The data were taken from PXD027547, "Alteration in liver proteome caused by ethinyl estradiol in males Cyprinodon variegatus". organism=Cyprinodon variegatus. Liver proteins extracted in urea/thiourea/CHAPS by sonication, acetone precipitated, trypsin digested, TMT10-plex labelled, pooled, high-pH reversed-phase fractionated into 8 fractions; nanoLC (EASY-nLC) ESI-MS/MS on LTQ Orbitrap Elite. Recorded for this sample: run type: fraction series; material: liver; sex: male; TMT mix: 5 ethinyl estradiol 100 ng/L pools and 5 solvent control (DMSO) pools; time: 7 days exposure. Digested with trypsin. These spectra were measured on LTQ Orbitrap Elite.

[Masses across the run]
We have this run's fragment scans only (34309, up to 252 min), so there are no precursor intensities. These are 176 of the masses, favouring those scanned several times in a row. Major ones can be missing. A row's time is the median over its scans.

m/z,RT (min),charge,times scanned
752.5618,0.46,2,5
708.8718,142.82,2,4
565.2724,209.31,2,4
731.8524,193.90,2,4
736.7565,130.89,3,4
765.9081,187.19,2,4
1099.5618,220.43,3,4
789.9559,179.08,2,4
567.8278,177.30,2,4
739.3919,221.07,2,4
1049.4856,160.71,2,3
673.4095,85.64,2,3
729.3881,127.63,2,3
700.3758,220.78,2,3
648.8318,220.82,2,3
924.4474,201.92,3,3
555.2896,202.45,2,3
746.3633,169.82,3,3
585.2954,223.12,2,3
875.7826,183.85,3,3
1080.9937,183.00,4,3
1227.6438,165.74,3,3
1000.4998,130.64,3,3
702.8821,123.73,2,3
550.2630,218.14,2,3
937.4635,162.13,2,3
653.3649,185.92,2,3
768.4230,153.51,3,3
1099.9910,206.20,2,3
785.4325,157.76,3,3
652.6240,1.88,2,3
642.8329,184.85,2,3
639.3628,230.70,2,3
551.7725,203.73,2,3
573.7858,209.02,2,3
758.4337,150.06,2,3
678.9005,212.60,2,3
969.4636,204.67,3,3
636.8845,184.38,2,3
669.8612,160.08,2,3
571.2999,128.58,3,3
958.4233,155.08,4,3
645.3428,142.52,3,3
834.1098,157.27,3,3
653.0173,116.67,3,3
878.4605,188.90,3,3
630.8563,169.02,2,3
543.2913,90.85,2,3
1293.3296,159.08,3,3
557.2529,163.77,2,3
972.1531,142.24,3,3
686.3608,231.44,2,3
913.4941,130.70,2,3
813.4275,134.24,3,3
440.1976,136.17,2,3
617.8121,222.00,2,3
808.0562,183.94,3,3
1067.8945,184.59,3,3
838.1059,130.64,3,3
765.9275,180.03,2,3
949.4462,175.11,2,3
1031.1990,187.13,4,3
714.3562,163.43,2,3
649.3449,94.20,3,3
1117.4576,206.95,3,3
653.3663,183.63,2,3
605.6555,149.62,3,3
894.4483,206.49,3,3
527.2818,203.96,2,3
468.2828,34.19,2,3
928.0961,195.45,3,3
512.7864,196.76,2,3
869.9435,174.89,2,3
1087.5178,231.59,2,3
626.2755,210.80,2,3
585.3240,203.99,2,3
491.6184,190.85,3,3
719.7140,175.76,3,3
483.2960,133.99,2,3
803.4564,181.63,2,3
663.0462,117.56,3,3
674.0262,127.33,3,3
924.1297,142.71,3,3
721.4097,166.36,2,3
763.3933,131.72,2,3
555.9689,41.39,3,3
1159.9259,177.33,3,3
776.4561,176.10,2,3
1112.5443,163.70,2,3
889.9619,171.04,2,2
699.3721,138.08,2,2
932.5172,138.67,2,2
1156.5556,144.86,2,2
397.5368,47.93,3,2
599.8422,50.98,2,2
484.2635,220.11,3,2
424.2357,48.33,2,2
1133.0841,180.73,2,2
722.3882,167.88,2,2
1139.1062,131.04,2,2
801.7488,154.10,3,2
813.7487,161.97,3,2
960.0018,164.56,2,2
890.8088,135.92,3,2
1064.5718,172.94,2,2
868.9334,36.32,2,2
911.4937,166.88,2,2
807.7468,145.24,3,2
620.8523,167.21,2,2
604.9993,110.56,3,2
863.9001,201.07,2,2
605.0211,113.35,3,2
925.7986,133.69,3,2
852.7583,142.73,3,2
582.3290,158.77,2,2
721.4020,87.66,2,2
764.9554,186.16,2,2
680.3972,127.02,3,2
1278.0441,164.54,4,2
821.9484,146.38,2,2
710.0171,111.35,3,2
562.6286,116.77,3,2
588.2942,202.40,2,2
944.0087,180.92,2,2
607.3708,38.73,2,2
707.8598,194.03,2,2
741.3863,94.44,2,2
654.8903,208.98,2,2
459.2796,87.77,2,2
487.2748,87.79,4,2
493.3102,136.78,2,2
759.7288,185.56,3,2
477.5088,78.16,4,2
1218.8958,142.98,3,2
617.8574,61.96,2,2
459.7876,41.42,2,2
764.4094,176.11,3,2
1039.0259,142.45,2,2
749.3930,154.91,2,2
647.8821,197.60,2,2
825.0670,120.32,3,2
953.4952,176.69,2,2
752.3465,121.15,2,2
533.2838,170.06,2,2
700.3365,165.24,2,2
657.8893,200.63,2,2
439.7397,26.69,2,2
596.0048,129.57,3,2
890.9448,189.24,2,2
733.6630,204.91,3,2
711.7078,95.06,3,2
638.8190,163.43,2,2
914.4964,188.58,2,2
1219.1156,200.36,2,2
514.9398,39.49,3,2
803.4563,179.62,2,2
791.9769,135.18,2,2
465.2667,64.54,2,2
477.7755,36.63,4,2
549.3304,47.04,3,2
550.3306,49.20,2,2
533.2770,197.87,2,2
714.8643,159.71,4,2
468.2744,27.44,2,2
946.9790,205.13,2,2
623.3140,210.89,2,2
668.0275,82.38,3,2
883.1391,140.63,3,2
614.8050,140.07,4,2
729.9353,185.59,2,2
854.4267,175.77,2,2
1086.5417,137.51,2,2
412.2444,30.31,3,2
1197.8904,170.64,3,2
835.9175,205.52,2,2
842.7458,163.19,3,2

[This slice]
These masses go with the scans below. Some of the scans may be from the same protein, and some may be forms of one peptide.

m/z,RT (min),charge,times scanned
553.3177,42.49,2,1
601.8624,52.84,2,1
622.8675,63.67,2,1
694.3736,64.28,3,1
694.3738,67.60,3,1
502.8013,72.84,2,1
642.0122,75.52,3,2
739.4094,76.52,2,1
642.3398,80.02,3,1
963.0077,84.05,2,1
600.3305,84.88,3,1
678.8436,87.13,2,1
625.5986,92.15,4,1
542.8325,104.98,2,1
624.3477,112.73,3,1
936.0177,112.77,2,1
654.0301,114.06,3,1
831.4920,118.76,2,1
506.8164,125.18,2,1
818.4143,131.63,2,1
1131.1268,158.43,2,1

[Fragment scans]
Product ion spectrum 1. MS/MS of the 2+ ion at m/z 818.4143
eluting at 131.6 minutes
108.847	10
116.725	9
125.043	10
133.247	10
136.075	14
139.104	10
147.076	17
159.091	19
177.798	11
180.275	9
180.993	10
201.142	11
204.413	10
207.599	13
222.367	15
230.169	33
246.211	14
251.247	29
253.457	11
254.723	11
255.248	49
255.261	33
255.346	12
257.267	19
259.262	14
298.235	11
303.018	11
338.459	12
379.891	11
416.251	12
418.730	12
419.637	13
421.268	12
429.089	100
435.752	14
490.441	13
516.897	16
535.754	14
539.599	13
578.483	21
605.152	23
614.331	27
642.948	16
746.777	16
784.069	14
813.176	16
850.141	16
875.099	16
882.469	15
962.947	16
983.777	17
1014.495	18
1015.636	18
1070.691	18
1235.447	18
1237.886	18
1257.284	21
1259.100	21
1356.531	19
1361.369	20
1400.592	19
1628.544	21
Proposed peptide: none found

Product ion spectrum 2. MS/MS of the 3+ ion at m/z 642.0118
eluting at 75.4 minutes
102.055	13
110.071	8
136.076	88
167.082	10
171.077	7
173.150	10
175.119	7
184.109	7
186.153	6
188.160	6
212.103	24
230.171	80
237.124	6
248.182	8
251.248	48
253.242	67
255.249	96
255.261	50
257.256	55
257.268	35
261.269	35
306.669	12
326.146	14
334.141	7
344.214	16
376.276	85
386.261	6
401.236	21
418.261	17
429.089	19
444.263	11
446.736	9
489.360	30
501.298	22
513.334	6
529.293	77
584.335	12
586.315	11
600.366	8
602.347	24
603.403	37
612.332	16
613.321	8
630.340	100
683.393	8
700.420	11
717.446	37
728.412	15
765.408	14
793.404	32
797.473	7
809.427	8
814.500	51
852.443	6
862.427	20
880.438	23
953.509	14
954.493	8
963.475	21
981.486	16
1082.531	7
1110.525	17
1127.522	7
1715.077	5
Proposed peptide: (+229.16)-NGQTYSTEPNNLK(+229.16) [99%]
Ions assigned:
376.276: y1+
489.360: y2+
603.403: y3+
717.446: y4+
814.500: y5+
344.214: b1+
401.236: b2+
529.293: b3+
630.340: b4+
793.404: b5+
880.438: b6+
981.486: b7+
1110.525: b8+
700.420: y4-NH3+
797.473: y5-NH3+
612.332: b4-H2O+
613.321: b4-NH3+
862.427: b6-H2O+
963.475: b7-H2O+
501.298: a3+
602.347: a4+
765.408: a5+
852.443: a6+
1082.531: a8+
184.109: int. PN-CO
212.103: int. PN
326.146: int. PNN
102.055: immonium E
136.076: immonium Y
230.171: intact tag

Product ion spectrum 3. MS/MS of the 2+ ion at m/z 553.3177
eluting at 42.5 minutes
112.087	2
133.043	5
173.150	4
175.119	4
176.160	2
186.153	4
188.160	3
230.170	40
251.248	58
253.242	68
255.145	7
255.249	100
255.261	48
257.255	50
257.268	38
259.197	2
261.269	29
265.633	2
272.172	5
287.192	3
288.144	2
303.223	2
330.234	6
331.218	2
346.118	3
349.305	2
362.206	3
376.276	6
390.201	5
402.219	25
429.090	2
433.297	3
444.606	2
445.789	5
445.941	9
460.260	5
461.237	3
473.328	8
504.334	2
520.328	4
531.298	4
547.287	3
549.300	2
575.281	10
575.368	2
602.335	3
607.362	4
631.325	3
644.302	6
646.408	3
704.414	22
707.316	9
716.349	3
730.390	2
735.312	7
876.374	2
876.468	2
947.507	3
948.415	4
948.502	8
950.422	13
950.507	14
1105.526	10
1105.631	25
Proposed peptide: (+229.16)-GDPSSGK(+229.16) [90%]
Ions assigned:
376.276: y1+
433.297: y2+
520.328: y3+
607.362: y4+
704.414: y5+
287.192: b1+
402.219: b2+
259.197: a1+
1105.631: parent+
230.170: intact tag

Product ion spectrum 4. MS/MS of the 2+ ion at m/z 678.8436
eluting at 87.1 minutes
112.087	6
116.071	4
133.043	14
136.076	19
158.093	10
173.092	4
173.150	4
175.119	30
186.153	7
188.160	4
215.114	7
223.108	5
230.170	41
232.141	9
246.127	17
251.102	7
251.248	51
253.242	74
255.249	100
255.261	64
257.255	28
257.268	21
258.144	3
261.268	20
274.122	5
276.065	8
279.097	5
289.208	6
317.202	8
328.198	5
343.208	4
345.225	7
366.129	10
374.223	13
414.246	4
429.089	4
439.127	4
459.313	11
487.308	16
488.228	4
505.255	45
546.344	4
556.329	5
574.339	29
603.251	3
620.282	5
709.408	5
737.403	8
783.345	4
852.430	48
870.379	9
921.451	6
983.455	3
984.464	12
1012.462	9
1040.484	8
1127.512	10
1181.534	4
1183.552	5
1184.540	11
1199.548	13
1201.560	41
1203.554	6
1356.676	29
Proposed peptide: (+229.16)-SGLSYDC(+57.02)IGR [99%]
Ions assigned:
175.119: y1+
232.141: y2+
345.225: y3+
505.255: y4+
620.282: y5+
783.345: y6+
870.379: y7+
983.455: y8+
1040.484: y9+
317.202: b1+
374.223: b2+
487.308: b3+
574.339: b4+
737.403: b5+
852.430: b6+
1012.462: b7+
158.093: y1-NH3+
215.114: y2-NH3+
328.198: y3-NH3+
488.228: y4-NH3+
603.251: y5-NH3+
556.329: b4-H2O+
289.208: a1+
459.313: a3+
546.344: a4+
709.408: a5+
984.464: a7+
1356.676: parent+
258.144: int. GLS
366.129: int. SYD
439.127: int. YDC(+57.02)
112.087: immonium R-NH3
133.043: immonium C(cam)
136.076: immonium Y
230.170: intact tag

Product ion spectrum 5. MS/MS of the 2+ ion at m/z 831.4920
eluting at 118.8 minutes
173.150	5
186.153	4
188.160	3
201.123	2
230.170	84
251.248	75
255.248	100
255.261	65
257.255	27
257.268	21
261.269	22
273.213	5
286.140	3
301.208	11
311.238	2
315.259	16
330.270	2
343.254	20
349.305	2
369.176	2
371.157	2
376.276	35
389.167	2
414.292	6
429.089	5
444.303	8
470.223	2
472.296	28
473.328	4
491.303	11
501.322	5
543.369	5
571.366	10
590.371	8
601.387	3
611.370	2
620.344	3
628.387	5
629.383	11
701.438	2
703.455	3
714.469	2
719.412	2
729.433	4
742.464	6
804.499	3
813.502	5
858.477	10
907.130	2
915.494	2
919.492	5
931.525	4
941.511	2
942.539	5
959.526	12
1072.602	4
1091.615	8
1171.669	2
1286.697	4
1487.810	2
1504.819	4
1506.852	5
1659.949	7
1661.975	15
Proposed peptide: (+229.16)-LEVGTETIVDK(+229.16) [99%]
Ions assigned:
376.276: y1+
491.303: y2+
590.371: y3+
703.455: y4+
804.499: y5+
1091.615: y8+
343.254: b1+
472.296: b2+
571.366: b3+
628.387: b4+
729.433: b5+
858.477: b6+
959.526: b7+
1072.602: b8+
1171.669: b9+
1286.697: b10+
941.511: b7-H2O+
315.259: a1+
444.303: a2+
543.369: a3+
701.438: a5+
931.525: a7+
1661.975: parent+
286.140: int. EVG
389.167: int. GTET
230.170: intact tag

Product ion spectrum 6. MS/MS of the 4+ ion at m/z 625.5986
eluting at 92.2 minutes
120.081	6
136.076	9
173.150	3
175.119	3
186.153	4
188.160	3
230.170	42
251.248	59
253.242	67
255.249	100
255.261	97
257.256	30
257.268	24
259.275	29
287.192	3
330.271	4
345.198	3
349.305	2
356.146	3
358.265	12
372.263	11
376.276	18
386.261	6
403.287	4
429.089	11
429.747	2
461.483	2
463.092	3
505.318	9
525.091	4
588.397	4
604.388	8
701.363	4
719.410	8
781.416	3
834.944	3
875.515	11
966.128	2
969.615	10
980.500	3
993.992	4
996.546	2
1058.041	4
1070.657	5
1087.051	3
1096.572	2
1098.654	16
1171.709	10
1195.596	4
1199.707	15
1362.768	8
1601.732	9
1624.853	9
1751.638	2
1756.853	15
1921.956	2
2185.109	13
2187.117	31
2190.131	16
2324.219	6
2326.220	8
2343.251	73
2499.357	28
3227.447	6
Proposed peptide: (+229.16)-GVK(+229.16)PEETYFDRDVEK(+229.16) [99%]
Ions assigned:
376.276: y1+
505.318: y2+
604.388: y3+
719.410: y4+
875.515: y5+
701.363: y9++
1756.853: y12+
287.192: b1+
386.261: b2+
372.263: b3++
969.615: b5+
1098.654: b6+
1199.707: b7+
1362.768: b8+
1624.853: b10+
429.747: y5-NH3++
358.265: a2+
1070.657: a6+
1171.709: a7+
2499.357: parent+
120.081: immonium F
136.076: immonium Y
230.170: intact tag

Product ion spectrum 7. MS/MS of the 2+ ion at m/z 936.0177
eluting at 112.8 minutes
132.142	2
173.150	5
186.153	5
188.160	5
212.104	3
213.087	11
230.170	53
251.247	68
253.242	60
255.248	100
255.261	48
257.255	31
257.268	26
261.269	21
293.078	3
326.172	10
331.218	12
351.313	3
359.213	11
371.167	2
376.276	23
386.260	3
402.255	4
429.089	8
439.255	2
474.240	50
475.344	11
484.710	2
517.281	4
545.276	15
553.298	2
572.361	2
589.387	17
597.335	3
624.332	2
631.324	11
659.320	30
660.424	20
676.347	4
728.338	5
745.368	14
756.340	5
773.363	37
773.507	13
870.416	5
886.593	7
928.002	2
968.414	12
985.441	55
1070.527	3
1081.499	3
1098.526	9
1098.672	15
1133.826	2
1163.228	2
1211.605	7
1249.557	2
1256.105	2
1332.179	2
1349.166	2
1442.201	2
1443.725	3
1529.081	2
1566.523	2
Proposed peptide: (+229.16)-EDANNPDILANVK(+229.16) [99%]
Ions assigned:
376.276: y1+
475.344: y2+
589.387: y3+
660.424: y4+
773.507: y5+
886.593: y6+
1098.672: y8+
359.213: b1+
474.240: b2+
545.276: b3+
659.320: b4+
773.363: b5+
870.416: b6+
985.441: b7+
1098.526: b8+
1211.605: b9+
572.361: y3-NH3+
756.340: b5-NH3+
968.414: b7-NH3+
1081.499: b8-NH3+
331.218: a1+
517.281: a3+
631.324: a4+
745.368: a5+
1070.527: a8+
326.172: int. PDI
439.255: int. PDIL
624.332: int. PDILAN
230.170: intact tag

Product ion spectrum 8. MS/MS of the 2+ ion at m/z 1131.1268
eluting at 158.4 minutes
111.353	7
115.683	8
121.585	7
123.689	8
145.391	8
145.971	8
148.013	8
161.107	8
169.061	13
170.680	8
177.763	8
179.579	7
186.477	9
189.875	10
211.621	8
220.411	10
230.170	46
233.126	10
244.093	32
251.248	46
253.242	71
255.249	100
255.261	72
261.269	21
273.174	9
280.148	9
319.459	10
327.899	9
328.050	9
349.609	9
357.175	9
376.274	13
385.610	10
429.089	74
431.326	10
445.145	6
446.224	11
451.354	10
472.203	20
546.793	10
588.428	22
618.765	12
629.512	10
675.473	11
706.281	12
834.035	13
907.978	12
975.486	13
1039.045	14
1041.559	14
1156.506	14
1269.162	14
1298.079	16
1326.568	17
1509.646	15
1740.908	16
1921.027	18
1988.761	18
Proposed peptide: (+42.01)-SGGLDVLQMK(+229.16)EEDVLK(+229.16) [90%]
Ions assigned:
376.274: y1+
588.428: y3+
244.093: b3+
357.175: b4+
472.203: b5+
169.061: b2-H2O+
230.170: intact tag

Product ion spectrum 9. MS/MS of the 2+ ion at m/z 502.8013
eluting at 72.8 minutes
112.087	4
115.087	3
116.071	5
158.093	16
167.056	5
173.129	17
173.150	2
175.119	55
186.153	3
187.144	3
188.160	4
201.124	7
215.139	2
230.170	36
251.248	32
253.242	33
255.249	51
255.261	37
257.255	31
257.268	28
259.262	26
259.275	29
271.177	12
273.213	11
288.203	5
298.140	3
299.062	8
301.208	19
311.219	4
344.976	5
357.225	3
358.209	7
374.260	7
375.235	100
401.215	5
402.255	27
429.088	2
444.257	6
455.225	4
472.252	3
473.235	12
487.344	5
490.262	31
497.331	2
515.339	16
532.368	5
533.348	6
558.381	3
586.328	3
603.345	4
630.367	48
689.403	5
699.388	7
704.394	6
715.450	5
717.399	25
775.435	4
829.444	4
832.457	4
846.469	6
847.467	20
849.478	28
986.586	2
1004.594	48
Proposed peptide: (+229.16)-ATLN(+0.98)SLR [99%]
Ions assigned:
175.119: y1+
288.203: y2+
375.235: y3+
490.262: y4+
603.345: y5+
704.394: y6+
301.208: b1+
402.255: b2+
515.339: b3+
630.367: b4+
717.399: b5+
158.093: y1-NH3+
271.177: y2-NH3+
357.225: y3-H2O+
358.209: y3-NH3+
472.252: y4-H2O+
473.235: y4-NH3+
497.331: b3-H2O+
699.388: b5-H2O+
273.213: a1+
374.260: a2+
487.344: a3+
689.403: a5+
1004.594: parent+
173.129: int. SL-CO
187.144: int. TL-CO
201.124: int. SL
215.139: int. TL
112.087: immonium R-NH3
230.170: intact tag

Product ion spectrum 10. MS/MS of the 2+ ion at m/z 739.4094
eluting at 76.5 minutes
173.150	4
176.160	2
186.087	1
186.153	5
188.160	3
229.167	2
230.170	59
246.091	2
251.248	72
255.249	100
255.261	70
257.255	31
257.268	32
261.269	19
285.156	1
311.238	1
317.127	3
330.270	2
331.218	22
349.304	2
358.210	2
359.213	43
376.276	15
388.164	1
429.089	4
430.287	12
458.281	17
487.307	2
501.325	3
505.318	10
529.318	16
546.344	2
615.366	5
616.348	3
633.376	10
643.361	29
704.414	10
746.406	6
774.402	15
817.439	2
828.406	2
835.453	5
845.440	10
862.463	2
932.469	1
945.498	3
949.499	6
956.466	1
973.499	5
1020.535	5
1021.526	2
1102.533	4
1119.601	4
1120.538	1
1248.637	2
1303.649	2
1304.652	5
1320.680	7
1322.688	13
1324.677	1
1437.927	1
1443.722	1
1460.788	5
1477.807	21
Proposed peptide: (+229.16)-EVANMAQEK(+229.16) [99%]
Ions assigned:
376.276: y1+
505.318: y2+
633.376: y3+
704.414: y4+
835.453: y5+
949.499: y6+
1020.535: y7+
1119.601: y8+
359.213: b1+
458.281: b2+
529.318: b3+
643.361: b4+
774.402: b5+
845.440: b6+
973.499: b7+
1102.533: b8+
487.307: y2-H2O+
615.366: y3-H2O+
616.348: y3-NH3+
817.439: y5-H2O+
932.469: y6-NH3+
828.406: b6-NH3+
956.466: b7-NH3+
331.218: a1+
430.287: a2+
501.325: a3+
746.406: a5+
945.498: a7+
1477.807: parent+
285.156: int. VAN
317.127: int. ANM
388.164: int. ANMA
230.170: intact tag

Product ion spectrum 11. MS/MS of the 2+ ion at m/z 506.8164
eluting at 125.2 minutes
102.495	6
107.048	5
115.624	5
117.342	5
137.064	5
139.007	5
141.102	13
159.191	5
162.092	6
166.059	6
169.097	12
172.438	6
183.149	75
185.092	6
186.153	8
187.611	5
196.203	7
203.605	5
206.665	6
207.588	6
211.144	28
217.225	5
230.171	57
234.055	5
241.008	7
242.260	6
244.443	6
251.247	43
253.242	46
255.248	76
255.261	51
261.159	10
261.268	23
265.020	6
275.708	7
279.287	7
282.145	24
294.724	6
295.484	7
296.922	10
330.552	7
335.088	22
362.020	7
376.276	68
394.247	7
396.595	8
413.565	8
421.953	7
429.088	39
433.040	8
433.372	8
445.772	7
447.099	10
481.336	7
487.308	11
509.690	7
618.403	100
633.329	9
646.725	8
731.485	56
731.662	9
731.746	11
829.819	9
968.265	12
Proposed peptide: (+42.01)-AAPLLEK(+229.16) [35%]
Ions assigned:
376.276: y1+
618.403: y3+
731.485: y4+
185.092: b2+
282.145: b3+
487.308: y2-H2O+
230.171: intact tag

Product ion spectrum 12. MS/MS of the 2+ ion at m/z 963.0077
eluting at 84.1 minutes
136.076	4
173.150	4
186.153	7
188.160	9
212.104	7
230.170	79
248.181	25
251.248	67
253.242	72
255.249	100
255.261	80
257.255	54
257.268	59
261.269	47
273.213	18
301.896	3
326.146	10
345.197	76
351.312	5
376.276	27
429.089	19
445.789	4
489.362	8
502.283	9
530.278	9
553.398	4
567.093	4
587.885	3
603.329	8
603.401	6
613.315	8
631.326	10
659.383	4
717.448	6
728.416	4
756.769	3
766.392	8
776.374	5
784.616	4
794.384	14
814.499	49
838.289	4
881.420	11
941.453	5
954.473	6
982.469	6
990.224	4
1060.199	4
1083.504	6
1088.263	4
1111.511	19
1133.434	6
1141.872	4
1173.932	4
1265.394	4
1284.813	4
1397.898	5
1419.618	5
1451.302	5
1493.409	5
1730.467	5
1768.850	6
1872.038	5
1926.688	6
Against scan 2, this peptide measures about 0.99 Da heavier. Recurring here: scan 2's y1+, y2+, y3+, y4+ and y5+. Moved by the same mass: scan 2's b1+ to 345.197, b3+ to 530.278, b4+ to 631.326, b5+ to 794.384, b6+ to 881.420.
Proposed peptide: (+229.16)-N(+0.98)GQTYSTEPNNLK(+229.16) [99%]
Ions assigned:
376.276: y1+
489.362: y2+
603.401: y3+
717.448: y4+
814.499: y5+
345.197: b1+
530.278: b3+
631.326: b4+
794.384: b5+
881.420: b6+
982.469: b7+
1111.511: b8+
613.315: b4-H2O+
776.374: b5-H2O+
1419.618: b11-NH3+
502.283: a3+
603.329: a4+
766.392: a5+
954.473: a7+
326.146: int. PNN
136.076: immonium Y
230.170: intact tag

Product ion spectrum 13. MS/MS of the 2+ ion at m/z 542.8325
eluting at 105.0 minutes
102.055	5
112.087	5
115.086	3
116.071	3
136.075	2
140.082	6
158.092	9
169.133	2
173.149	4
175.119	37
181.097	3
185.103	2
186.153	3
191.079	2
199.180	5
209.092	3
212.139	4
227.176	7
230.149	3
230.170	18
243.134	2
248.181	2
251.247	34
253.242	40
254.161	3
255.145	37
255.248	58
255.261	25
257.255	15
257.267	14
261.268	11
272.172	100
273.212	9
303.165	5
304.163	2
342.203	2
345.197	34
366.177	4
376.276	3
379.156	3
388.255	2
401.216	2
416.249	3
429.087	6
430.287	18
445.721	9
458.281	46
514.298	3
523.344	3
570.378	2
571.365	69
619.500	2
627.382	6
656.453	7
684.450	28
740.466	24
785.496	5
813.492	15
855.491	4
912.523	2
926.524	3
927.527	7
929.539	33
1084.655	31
Proposed peptide: (+229.16)-DLLLEPR [99%]
Ions assigned:
175.119: y1+
272.172: y2+
401.216: y3+
514.298: y4+
627.382: y5+
740.466: y6+
345.197: b1+
458.281: b2+
571.365: b3+
684.450: b4+
813.492: b5+
158.092: y1-NH3+
254.161: y2-H2O+
255.145: y2-NH3+
430.287: a2+
656.453: a4+
785.496: a5+
1084.655: parent+
199.180: int. LL-CO
227.176: int. LL
243.134: int. LE
102.055: immonium E
112.087: immonium R-NH3
230.170: intact tag

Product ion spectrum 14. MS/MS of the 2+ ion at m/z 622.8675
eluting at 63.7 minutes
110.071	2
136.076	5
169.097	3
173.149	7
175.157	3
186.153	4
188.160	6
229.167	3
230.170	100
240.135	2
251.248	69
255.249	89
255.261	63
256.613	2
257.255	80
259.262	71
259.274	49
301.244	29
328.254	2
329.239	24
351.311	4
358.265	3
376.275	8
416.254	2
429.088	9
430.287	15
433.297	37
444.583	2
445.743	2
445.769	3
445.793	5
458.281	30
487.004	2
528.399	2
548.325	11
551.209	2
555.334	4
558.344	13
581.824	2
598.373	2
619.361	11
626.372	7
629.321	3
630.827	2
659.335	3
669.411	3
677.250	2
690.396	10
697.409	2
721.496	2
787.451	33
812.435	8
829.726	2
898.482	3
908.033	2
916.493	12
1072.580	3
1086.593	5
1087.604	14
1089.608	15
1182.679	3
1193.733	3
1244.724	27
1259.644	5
Proposed peptide: (+229.16)-VEPAADGK(+229.16) [99%]
Ions assigned:
376.275: y1+
433.297: y2+
548.325: y3+
619.361: y4+
690.396: y5+
787.451: y6+
916.493: y7+
329.239: b1+
458.281: b2+
555.334: b3+
626.372: b4+
697.409: b5+
812.435: b6+
358.265: y1-H2O+
898.482: y7-H2O+
301.244: a1+
430.287: a2+
598.373: a4+
669.411: a5+
1244.724: parent+
240.135: int. PAA
230.170: intact tag

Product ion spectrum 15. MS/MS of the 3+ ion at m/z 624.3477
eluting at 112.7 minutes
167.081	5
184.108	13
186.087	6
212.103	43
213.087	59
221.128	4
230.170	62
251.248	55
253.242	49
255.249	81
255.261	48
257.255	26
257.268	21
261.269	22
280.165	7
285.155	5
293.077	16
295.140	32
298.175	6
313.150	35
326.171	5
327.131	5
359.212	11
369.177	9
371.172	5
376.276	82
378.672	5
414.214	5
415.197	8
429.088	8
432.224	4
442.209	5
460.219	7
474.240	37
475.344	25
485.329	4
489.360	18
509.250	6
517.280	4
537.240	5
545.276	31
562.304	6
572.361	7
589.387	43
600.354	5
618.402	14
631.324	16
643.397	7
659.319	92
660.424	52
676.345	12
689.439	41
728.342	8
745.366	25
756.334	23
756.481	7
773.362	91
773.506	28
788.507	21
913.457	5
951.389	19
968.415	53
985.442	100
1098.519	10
Same neutral mass as scan 7, in a different charge state and at about the same time. Shared peaks include that scan's b5+, b7+, b8+, y1+, y2+, y3+, y4+ and y5+.
Proposed peptide: (+229.16)-EDANNPDILANVK(+229.16) [99%]
Ions assigned:
376.276: y1+
475.344: y2+
589.387: y3+
660.424: y4+
773.506: y5+
359.212: b1+
474.240: b2+
545.276: b3+
659.319: b4+
773.362: b5+
985.442: b7+
1098.519: b8+
572.361: y3-NH3+
643.397: y4-NH3+
756.481: y5-NH3+
756.334: b5-NH3+
968.415: b7-NH3+
517.280: a3+
631.324: a4+
745.366: a5+
184.108: int. NP-CO
186.087: int. AN
212.103: int. NP
213.087: int. PD
285.155: int. ANV
326.171: int. PDI
327.131: int. NPD
230.170: intact tag

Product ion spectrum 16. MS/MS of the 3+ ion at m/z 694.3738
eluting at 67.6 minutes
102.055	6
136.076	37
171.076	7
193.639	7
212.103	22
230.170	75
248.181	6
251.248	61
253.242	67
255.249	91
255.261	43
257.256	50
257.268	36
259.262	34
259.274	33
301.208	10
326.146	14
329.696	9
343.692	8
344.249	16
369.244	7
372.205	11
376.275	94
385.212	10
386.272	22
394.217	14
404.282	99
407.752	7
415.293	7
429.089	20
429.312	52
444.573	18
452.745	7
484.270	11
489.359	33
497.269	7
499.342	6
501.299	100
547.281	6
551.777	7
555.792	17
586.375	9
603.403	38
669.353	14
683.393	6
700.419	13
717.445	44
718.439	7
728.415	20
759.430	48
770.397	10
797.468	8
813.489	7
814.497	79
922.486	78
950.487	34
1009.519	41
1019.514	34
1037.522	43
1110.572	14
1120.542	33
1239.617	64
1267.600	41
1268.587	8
Against scan 12, the neutral mass is about 156.10 Da heavier. Shared peaks include scan 12's y1+, y2+, y3+, y4+ and y5+. Shifted by that mass: scan 12's b1+ to 501.299 (b2+ here), b5+ to 950.487 (b6+ here), b6+ to 1037.522 (b7+ here), b8+ to 1267.600 (b9+ here).
Proposed peptide: (+229.16)-RN(+0.98)GQTYSTEPNNLK(+229.16) [99%]
Ions assigned:
376.275: y1+
489.359: y2+
603.403: y3+
717.445: y4+
814.497: y5+
407.752: y5++
386.272: b1+
193.639: b1++
501.299: b2+
343.692: b4++
394.217: b5++
950.487: b6+
1037.522: b7+
1267.600: b9+
586.375: y3-NH3+
700.419: y4-NH3+
797.468: y5-NH3+
484.270: b2-NH3+
669.353: b4-NH3+
770.397: b5-NH3+
385.212: b5-H2O++
1019.514: b7-H2O+
1009.519: a7+
1239.617: a9+
326.146: int. PNN
102.055: immonium E
136.076: immonium Y
230.170: intact tag

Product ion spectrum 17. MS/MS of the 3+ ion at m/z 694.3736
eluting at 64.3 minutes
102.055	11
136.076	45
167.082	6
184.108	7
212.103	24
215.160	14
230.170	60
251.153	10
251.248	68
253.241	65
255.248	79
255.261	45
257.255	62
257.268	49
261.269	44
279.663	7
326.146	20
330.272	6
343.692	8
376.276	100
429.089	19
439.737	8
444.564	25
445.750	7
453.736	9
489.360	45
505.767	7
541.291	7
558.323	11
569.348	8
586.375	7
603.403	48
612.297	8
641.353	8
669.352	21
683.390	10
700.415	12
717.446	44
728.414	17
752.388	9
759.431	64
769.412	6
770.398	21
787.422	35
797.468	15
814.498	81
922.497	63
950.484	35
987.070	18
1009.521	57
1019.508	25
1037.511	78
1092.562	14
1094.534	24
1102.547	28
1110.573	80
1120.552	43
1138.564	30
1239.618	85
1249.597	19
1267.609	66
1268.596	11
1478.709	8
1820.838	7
Same precursor as scan 16, but 3 min earlier. Recurring here: scan 16's b6+, b7+, b9+, y1+, y2+, y3+, y4+ and y5+.
Proposed peptide: (+229.16)-RN(+0.98)GQTYSTEPNNLK(+229.16) [98%]
Ions assigned:
376.276: y1+
489.360: y2+
603.403: y3+
717.446: y4+
814.498: y5+
251.153: b2++
558.323: b3+
279.663: b3++
343.692: b4++
787.422: b5+
950.484: b6+
1037.511: b7+
1138.564: b8+
1267.609: b9+
1478.709: b11+
586.375: y3-NH3+
700.415: y4-NH3+
797.468: y5-NH3+
541.291: b3-NH3+
669.352: b4-NH3+
769.412: b5-H2O+
770.398: b5-NH3+
1019.508: b7-H2O+
1120.552: b8-H2O+
1249.597: b9-H2O+
759.431: a5+
922.497: a6+
1009.521: a7+
1110.573: a8+
1239.618: a9+
184.108: int. PN-CO
212.103: int. PN
326.146: int. PNN
102.055: immonium E
136.076: immonium Y
230.170: intact tag

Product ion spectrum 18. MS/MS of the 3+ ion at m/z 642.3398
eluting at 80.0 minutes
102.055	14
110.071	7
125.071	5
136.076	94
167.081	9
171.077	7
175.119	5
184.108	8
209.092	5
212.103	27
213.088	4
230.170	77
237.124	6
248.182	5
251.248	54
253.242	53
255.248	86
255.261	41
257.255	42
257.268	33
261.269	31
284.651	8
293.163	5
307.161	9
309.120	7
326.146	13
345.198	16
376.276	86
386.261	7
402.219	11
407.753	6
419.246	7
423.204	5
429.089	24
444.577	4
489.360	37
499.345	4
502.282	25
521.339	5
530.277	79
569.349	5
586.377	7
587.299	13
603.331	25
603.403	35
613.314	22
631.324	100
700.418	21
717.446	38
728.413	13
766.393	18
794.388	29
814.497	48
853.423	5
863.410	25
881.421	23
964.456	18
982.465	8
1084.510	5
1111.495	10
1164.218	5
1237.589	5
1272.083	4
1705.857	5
The same neutral mass as scan 12, in a different charge state, but 4 min earlier. Shared peaks include that scan's b5+, b6+, b7+, y1+, y2+, y3+, y4+ and y5+.
Proposed peptide: (+229.16)-N(+0.98)GQTYSTEPNNLK(+229.16) [99%]
Ions assigned:
376.276: y1+
489.360: y2+
603.403: y3+
717.446: y4+
814.497: y5+
407.753: y5++
345.198: b1+
402.219: b2+
530.277: b3+
631.324: b4+
794.388: b5+
881.421: b6+
982.465: b7+
586.377: y3-NH3+
700.418: y4-NH3+
613.314: b4-H2O+
863.410: b6-H2O+
964.456: b7-H2O+
502.282: a3+
603.331: a4+
766.393: a5+
853.423: a6+
184.108: int. PN-CO
212.103: int. PN
326.146: int. PNN
102.055: immonium E
136.076: immonium Y
230.170: intact tag

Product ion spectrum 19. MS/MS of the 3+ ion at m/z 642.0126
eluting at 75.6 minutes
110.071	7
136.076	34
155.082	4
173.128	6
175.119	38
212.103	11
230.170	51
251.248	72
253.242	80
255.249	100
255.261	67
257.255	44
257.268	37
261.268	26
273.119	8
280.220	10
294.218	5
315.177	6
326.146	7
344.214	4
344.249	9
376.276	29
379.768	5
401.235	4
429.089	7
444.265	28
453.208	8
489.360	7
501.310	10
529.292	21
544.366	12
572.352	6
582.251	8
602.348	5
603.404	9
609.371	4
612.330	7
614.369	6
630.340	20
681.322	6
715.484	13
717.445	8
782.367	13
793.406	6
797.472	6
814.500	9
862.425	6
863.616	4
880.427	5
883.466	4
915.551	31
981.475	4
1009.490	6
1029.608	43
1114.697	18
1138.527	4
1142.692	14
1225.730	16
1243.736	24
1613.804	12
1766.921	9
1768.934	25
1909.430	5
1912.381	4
Same precursor as scan 2 and at about the same time. Shared peaks include that scan's b5+, b6+, b7+, y1+, y2+, y3+, y4+ and y5+.
Proposed peptide: (+229.16)-NGQTYSTEPNNLK(+229.16) [99%]
Ions assigned:
376.276: y1+
489.360: y2+
603.404: y3+
717.445: y4+
814.500: y5+
344.214: b1+
401.235: b2+
529.292: b3+
630.340: b4+
793.406: b5+
880.427: b6+
981.475: b7+
797.472: y5-NH3+
612.330: b4-H2O+
862.425: b6-H2O+
602.348: a4+
136.076: immonium Y
230.170: intact tag

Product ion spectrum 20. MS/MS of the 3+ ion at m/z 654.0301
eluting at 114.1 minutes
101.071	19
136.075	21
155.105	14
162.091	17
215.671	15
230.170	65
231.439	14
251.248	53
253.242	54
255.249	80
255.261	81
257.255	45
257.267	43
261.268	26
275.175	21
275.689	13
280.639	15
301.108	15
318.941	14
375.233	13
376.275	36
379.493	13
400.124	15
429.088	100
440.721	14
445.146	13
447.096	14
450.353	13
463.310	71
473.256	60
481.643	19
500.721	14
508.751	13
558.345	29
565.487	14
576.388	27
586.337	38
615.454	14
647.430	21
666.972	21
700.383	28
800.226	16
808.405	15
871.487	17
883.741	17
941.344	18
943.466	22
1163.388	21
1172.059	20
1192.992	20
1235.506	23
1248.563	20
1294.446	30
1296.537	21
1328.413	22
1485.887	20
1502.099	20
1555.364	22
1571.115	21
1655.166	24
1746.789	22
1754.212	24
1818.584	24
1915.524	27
Proposed peptide: (+229.16)-GEGLNQDQLEALSK(+229.16) [99%]
Ions assigned:
376.275: y1+
463.310: y2+
576.388: y3+
647.430: y4+
473.256: b3+
586.337: b4+
700.383: b5+
943.466: b7+
558.345: a4+
101.071: immonium Q
230.170: intact tag

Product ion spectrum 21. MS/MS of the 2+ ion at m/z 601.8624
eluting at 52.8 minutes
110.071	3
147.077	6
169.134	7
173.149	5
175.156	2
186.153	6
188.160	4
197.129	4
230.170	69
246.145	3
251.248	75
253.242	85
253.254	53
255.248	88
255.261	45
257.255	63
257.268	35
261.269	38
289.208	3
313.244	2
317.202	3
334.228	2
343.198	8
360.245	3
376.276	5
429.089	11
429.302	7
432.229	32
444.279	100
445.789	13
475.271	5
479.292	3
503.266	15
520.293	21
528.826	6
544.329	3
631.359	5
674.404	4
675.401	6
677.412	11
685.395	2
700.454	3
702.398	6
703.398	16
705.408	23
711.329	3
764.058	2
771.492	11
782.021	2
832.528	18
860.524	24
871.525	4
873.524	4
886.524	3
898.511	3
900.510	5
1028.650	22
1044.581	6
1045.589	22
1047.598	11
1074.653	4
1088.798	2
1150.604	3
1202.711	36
Proposed peptide: (+229.16)-SDAK(+229.16)PVQ [80%]
Ions assigned:
147.077: y1+
246.145: y2+
343.198: y3+
700.454: y4+
771.492: y5+
886.524: y6+
317.202: b1+
432.229: b2+
503.266: b3+
860.524: b4+
479.292: b5++
528.826: b6++
289.208: a1+
475.271: a3+
832.528: a4+
1202.711: parent+
230.170: intact tag

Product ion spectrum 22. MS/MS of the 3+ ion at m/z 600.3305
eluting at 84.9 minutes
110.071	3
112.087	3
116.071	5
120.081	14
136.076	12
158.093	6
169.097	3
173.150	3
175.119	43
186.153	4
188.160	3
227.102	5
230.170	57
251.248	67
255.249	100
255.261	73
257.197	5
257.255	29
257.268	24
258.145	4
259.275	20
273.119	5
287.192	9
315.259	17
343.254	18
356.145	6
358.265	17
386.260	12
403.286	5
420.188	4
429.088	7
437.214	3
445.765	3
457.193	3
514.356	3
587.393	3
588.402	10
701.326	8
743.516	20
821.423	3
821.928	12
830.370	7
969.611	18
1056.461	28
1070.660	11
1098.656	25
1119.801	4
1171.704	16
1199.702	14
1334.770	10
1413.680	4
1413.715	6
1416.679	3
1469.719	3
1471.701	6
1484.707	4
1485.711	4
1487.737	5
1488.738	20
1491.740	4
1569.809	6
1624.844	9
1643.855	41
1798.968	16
Compared with scan 6, the neutral mass is about 700.40 Da lighter. The peaks in common include that scan's b1+, b2+, b5+, b6+ and b7+. Shifted by that mass: that scan's y5+ to 175.119 (y1+ here), y12+ to 1056.461 (y8+ here).
Proposed peptide: (+229.16)-GVK(+229.16)PEETYFDR [99%]
Ions assigned:
175.119: y1+
437.214: y3+
701.326: y5+
830.370: y6+
1056.461: y8+
1413.715: y9+
287.192: b1+
386.260: b2+
743.516: b3+
969.611: b5+
1098.656: b6+
1199.702: b7+
158.093: y1-NH3+
273.119: y2-NH3+
420.188: y3-NH3+
358.265: a2+
1070.660: a6+
1171.704: a7+
1798.968: parent+
356.145: int. PEE
457.193: int. PEET
112.087: immonium R-NH3
120.081: immonium F
136.076: immonium Y
230.170: intact tag

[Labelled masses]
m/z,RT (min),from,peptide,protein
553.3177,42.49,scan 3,(+229.16)-GDPSSGK(+229.16),Metadherin a (A0A3Q2DKG9)
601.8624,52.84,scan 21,(+229.16)-SDAK(+229.16)PVQ (uncertain),"Metadherin a (A0A3Q2DKG9), if the peptide is right"
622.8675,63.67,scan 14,(+229.16)-VEPAADGK(+229.16),Large ribosomal subunit protein eL28 (A0A3Q2DKE8)
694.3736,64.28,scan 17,(+229.16)-RN(+0.98)GQTYSTEPNNLK(+229.16),Large ribosomal subunit protein eL28 (A0A3Q2DKE8)
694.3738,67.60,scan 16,(+229.16)-RN(+0.98)GQTYSTEPNNLK(+229.16),Large ribosomal subunit protein eL28 (A0A3Q2DKE8)
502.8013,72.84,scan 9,(+229.16)-ATLN(+0.98)SLR,Large ribosomal subunit protein eL28 (A0A3Q2DKE8)
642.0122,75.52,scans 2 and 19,(+229.16)-NGQTYSTEPNNLK(+229.16),Large ribosomal subunit protein eL28 (A0A3Q2DKE8)
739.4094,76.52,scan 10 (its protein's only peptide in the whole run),(+229.16)-EVANMAQEK(+229.16),3-methyl-2-oxobutanoate dehydrogenase (2-methylpropanoyl-transferring) (A0A3Q2CKP8) (rests on one peptide)
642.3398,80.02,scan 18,(+229.16)-N(+0.98)GQTYSTEPNNLK(+229.16),Large ribosomal subunit protein eL28 (A0A3Q2DKE8)
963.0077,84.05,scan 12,(+229.16)-N(+0.98)GQTYSTEPNNLK(+229.16),Large ribosomal subunit protein eL28 (A0A3Q2DKE8)
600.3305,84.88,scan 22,(+229.16)-GVK(+229.16)PEETYFDR,Hydroxymethylglutaryl-CoA synthase (A0A3Q2EHD3)
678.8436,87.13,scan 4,(+229.16)-SGLSYDC(+57.02)IGR,Hydroxymethylglutaryl-CoA synthase (A0A3Q2EHD3)
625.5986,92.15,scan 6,(+229.16)-GVK(+229.16)PEETYFDRDVEK(+229.16),Hydroxymethylglutaryl-CoA synthase (A0A3Q2EHD3)
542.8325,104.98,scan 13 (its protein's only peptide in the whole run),(+229.16)-DLLLEPR,Antithrombin-III (A0A3Q2DH05) (rests on one peptide)
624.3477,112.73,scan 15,(+229.16)-EDANNPDILANVK(+229.16),RRM domain-containing protein (A0A3Q2DX40)
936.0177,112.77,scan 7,(+229.16)-EDANNPDILANVK(+229.16),RRM domain-containing protein (A0A3Q2DX40)
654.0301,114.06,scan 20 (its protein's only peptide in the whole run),(+229.16)-GEGLNQDQLEALSK(+229.16),Cell cycle associated protein 1b (A0A3Q2DHC6) (rests on one peptide)
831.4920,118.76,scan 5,(+229.16)-LEVGTETIVDK(+229.16),Hydroxymethylglutaryl-CoA synthase (A0A3Q2EHD3)
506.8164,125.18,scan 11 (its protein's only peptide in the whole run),(+42.01)-AAPLLEK(+229.16) (only a guess),"Lysophospholipid acyltransferase 5 (A0A3Q2DJU2), if the peptide is right (rests on one peptide)"
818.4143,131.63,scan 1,no label,-
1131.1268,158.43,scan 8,(+42.01)-SGGLDVLQMK(+229.16)EEDVLK(+229.16),RPSA

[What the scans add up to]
- Scans 2, 9, 12, 14, 16, 17, 18 and 19: 4 peptides of Large ribosomal subunit protein eL28 (A0A3Q2DKE8). These scans cover residues 20-33, 51-58 and 88-94 of its 137 residues.
- Scans 4, 5, 6 and 22: 4 peptides of Hydroxymethylglutaryl-CoA synthase (A0A3Q2EHD3). These scans cover residues 119-139 and 343-357 of its 554 residues.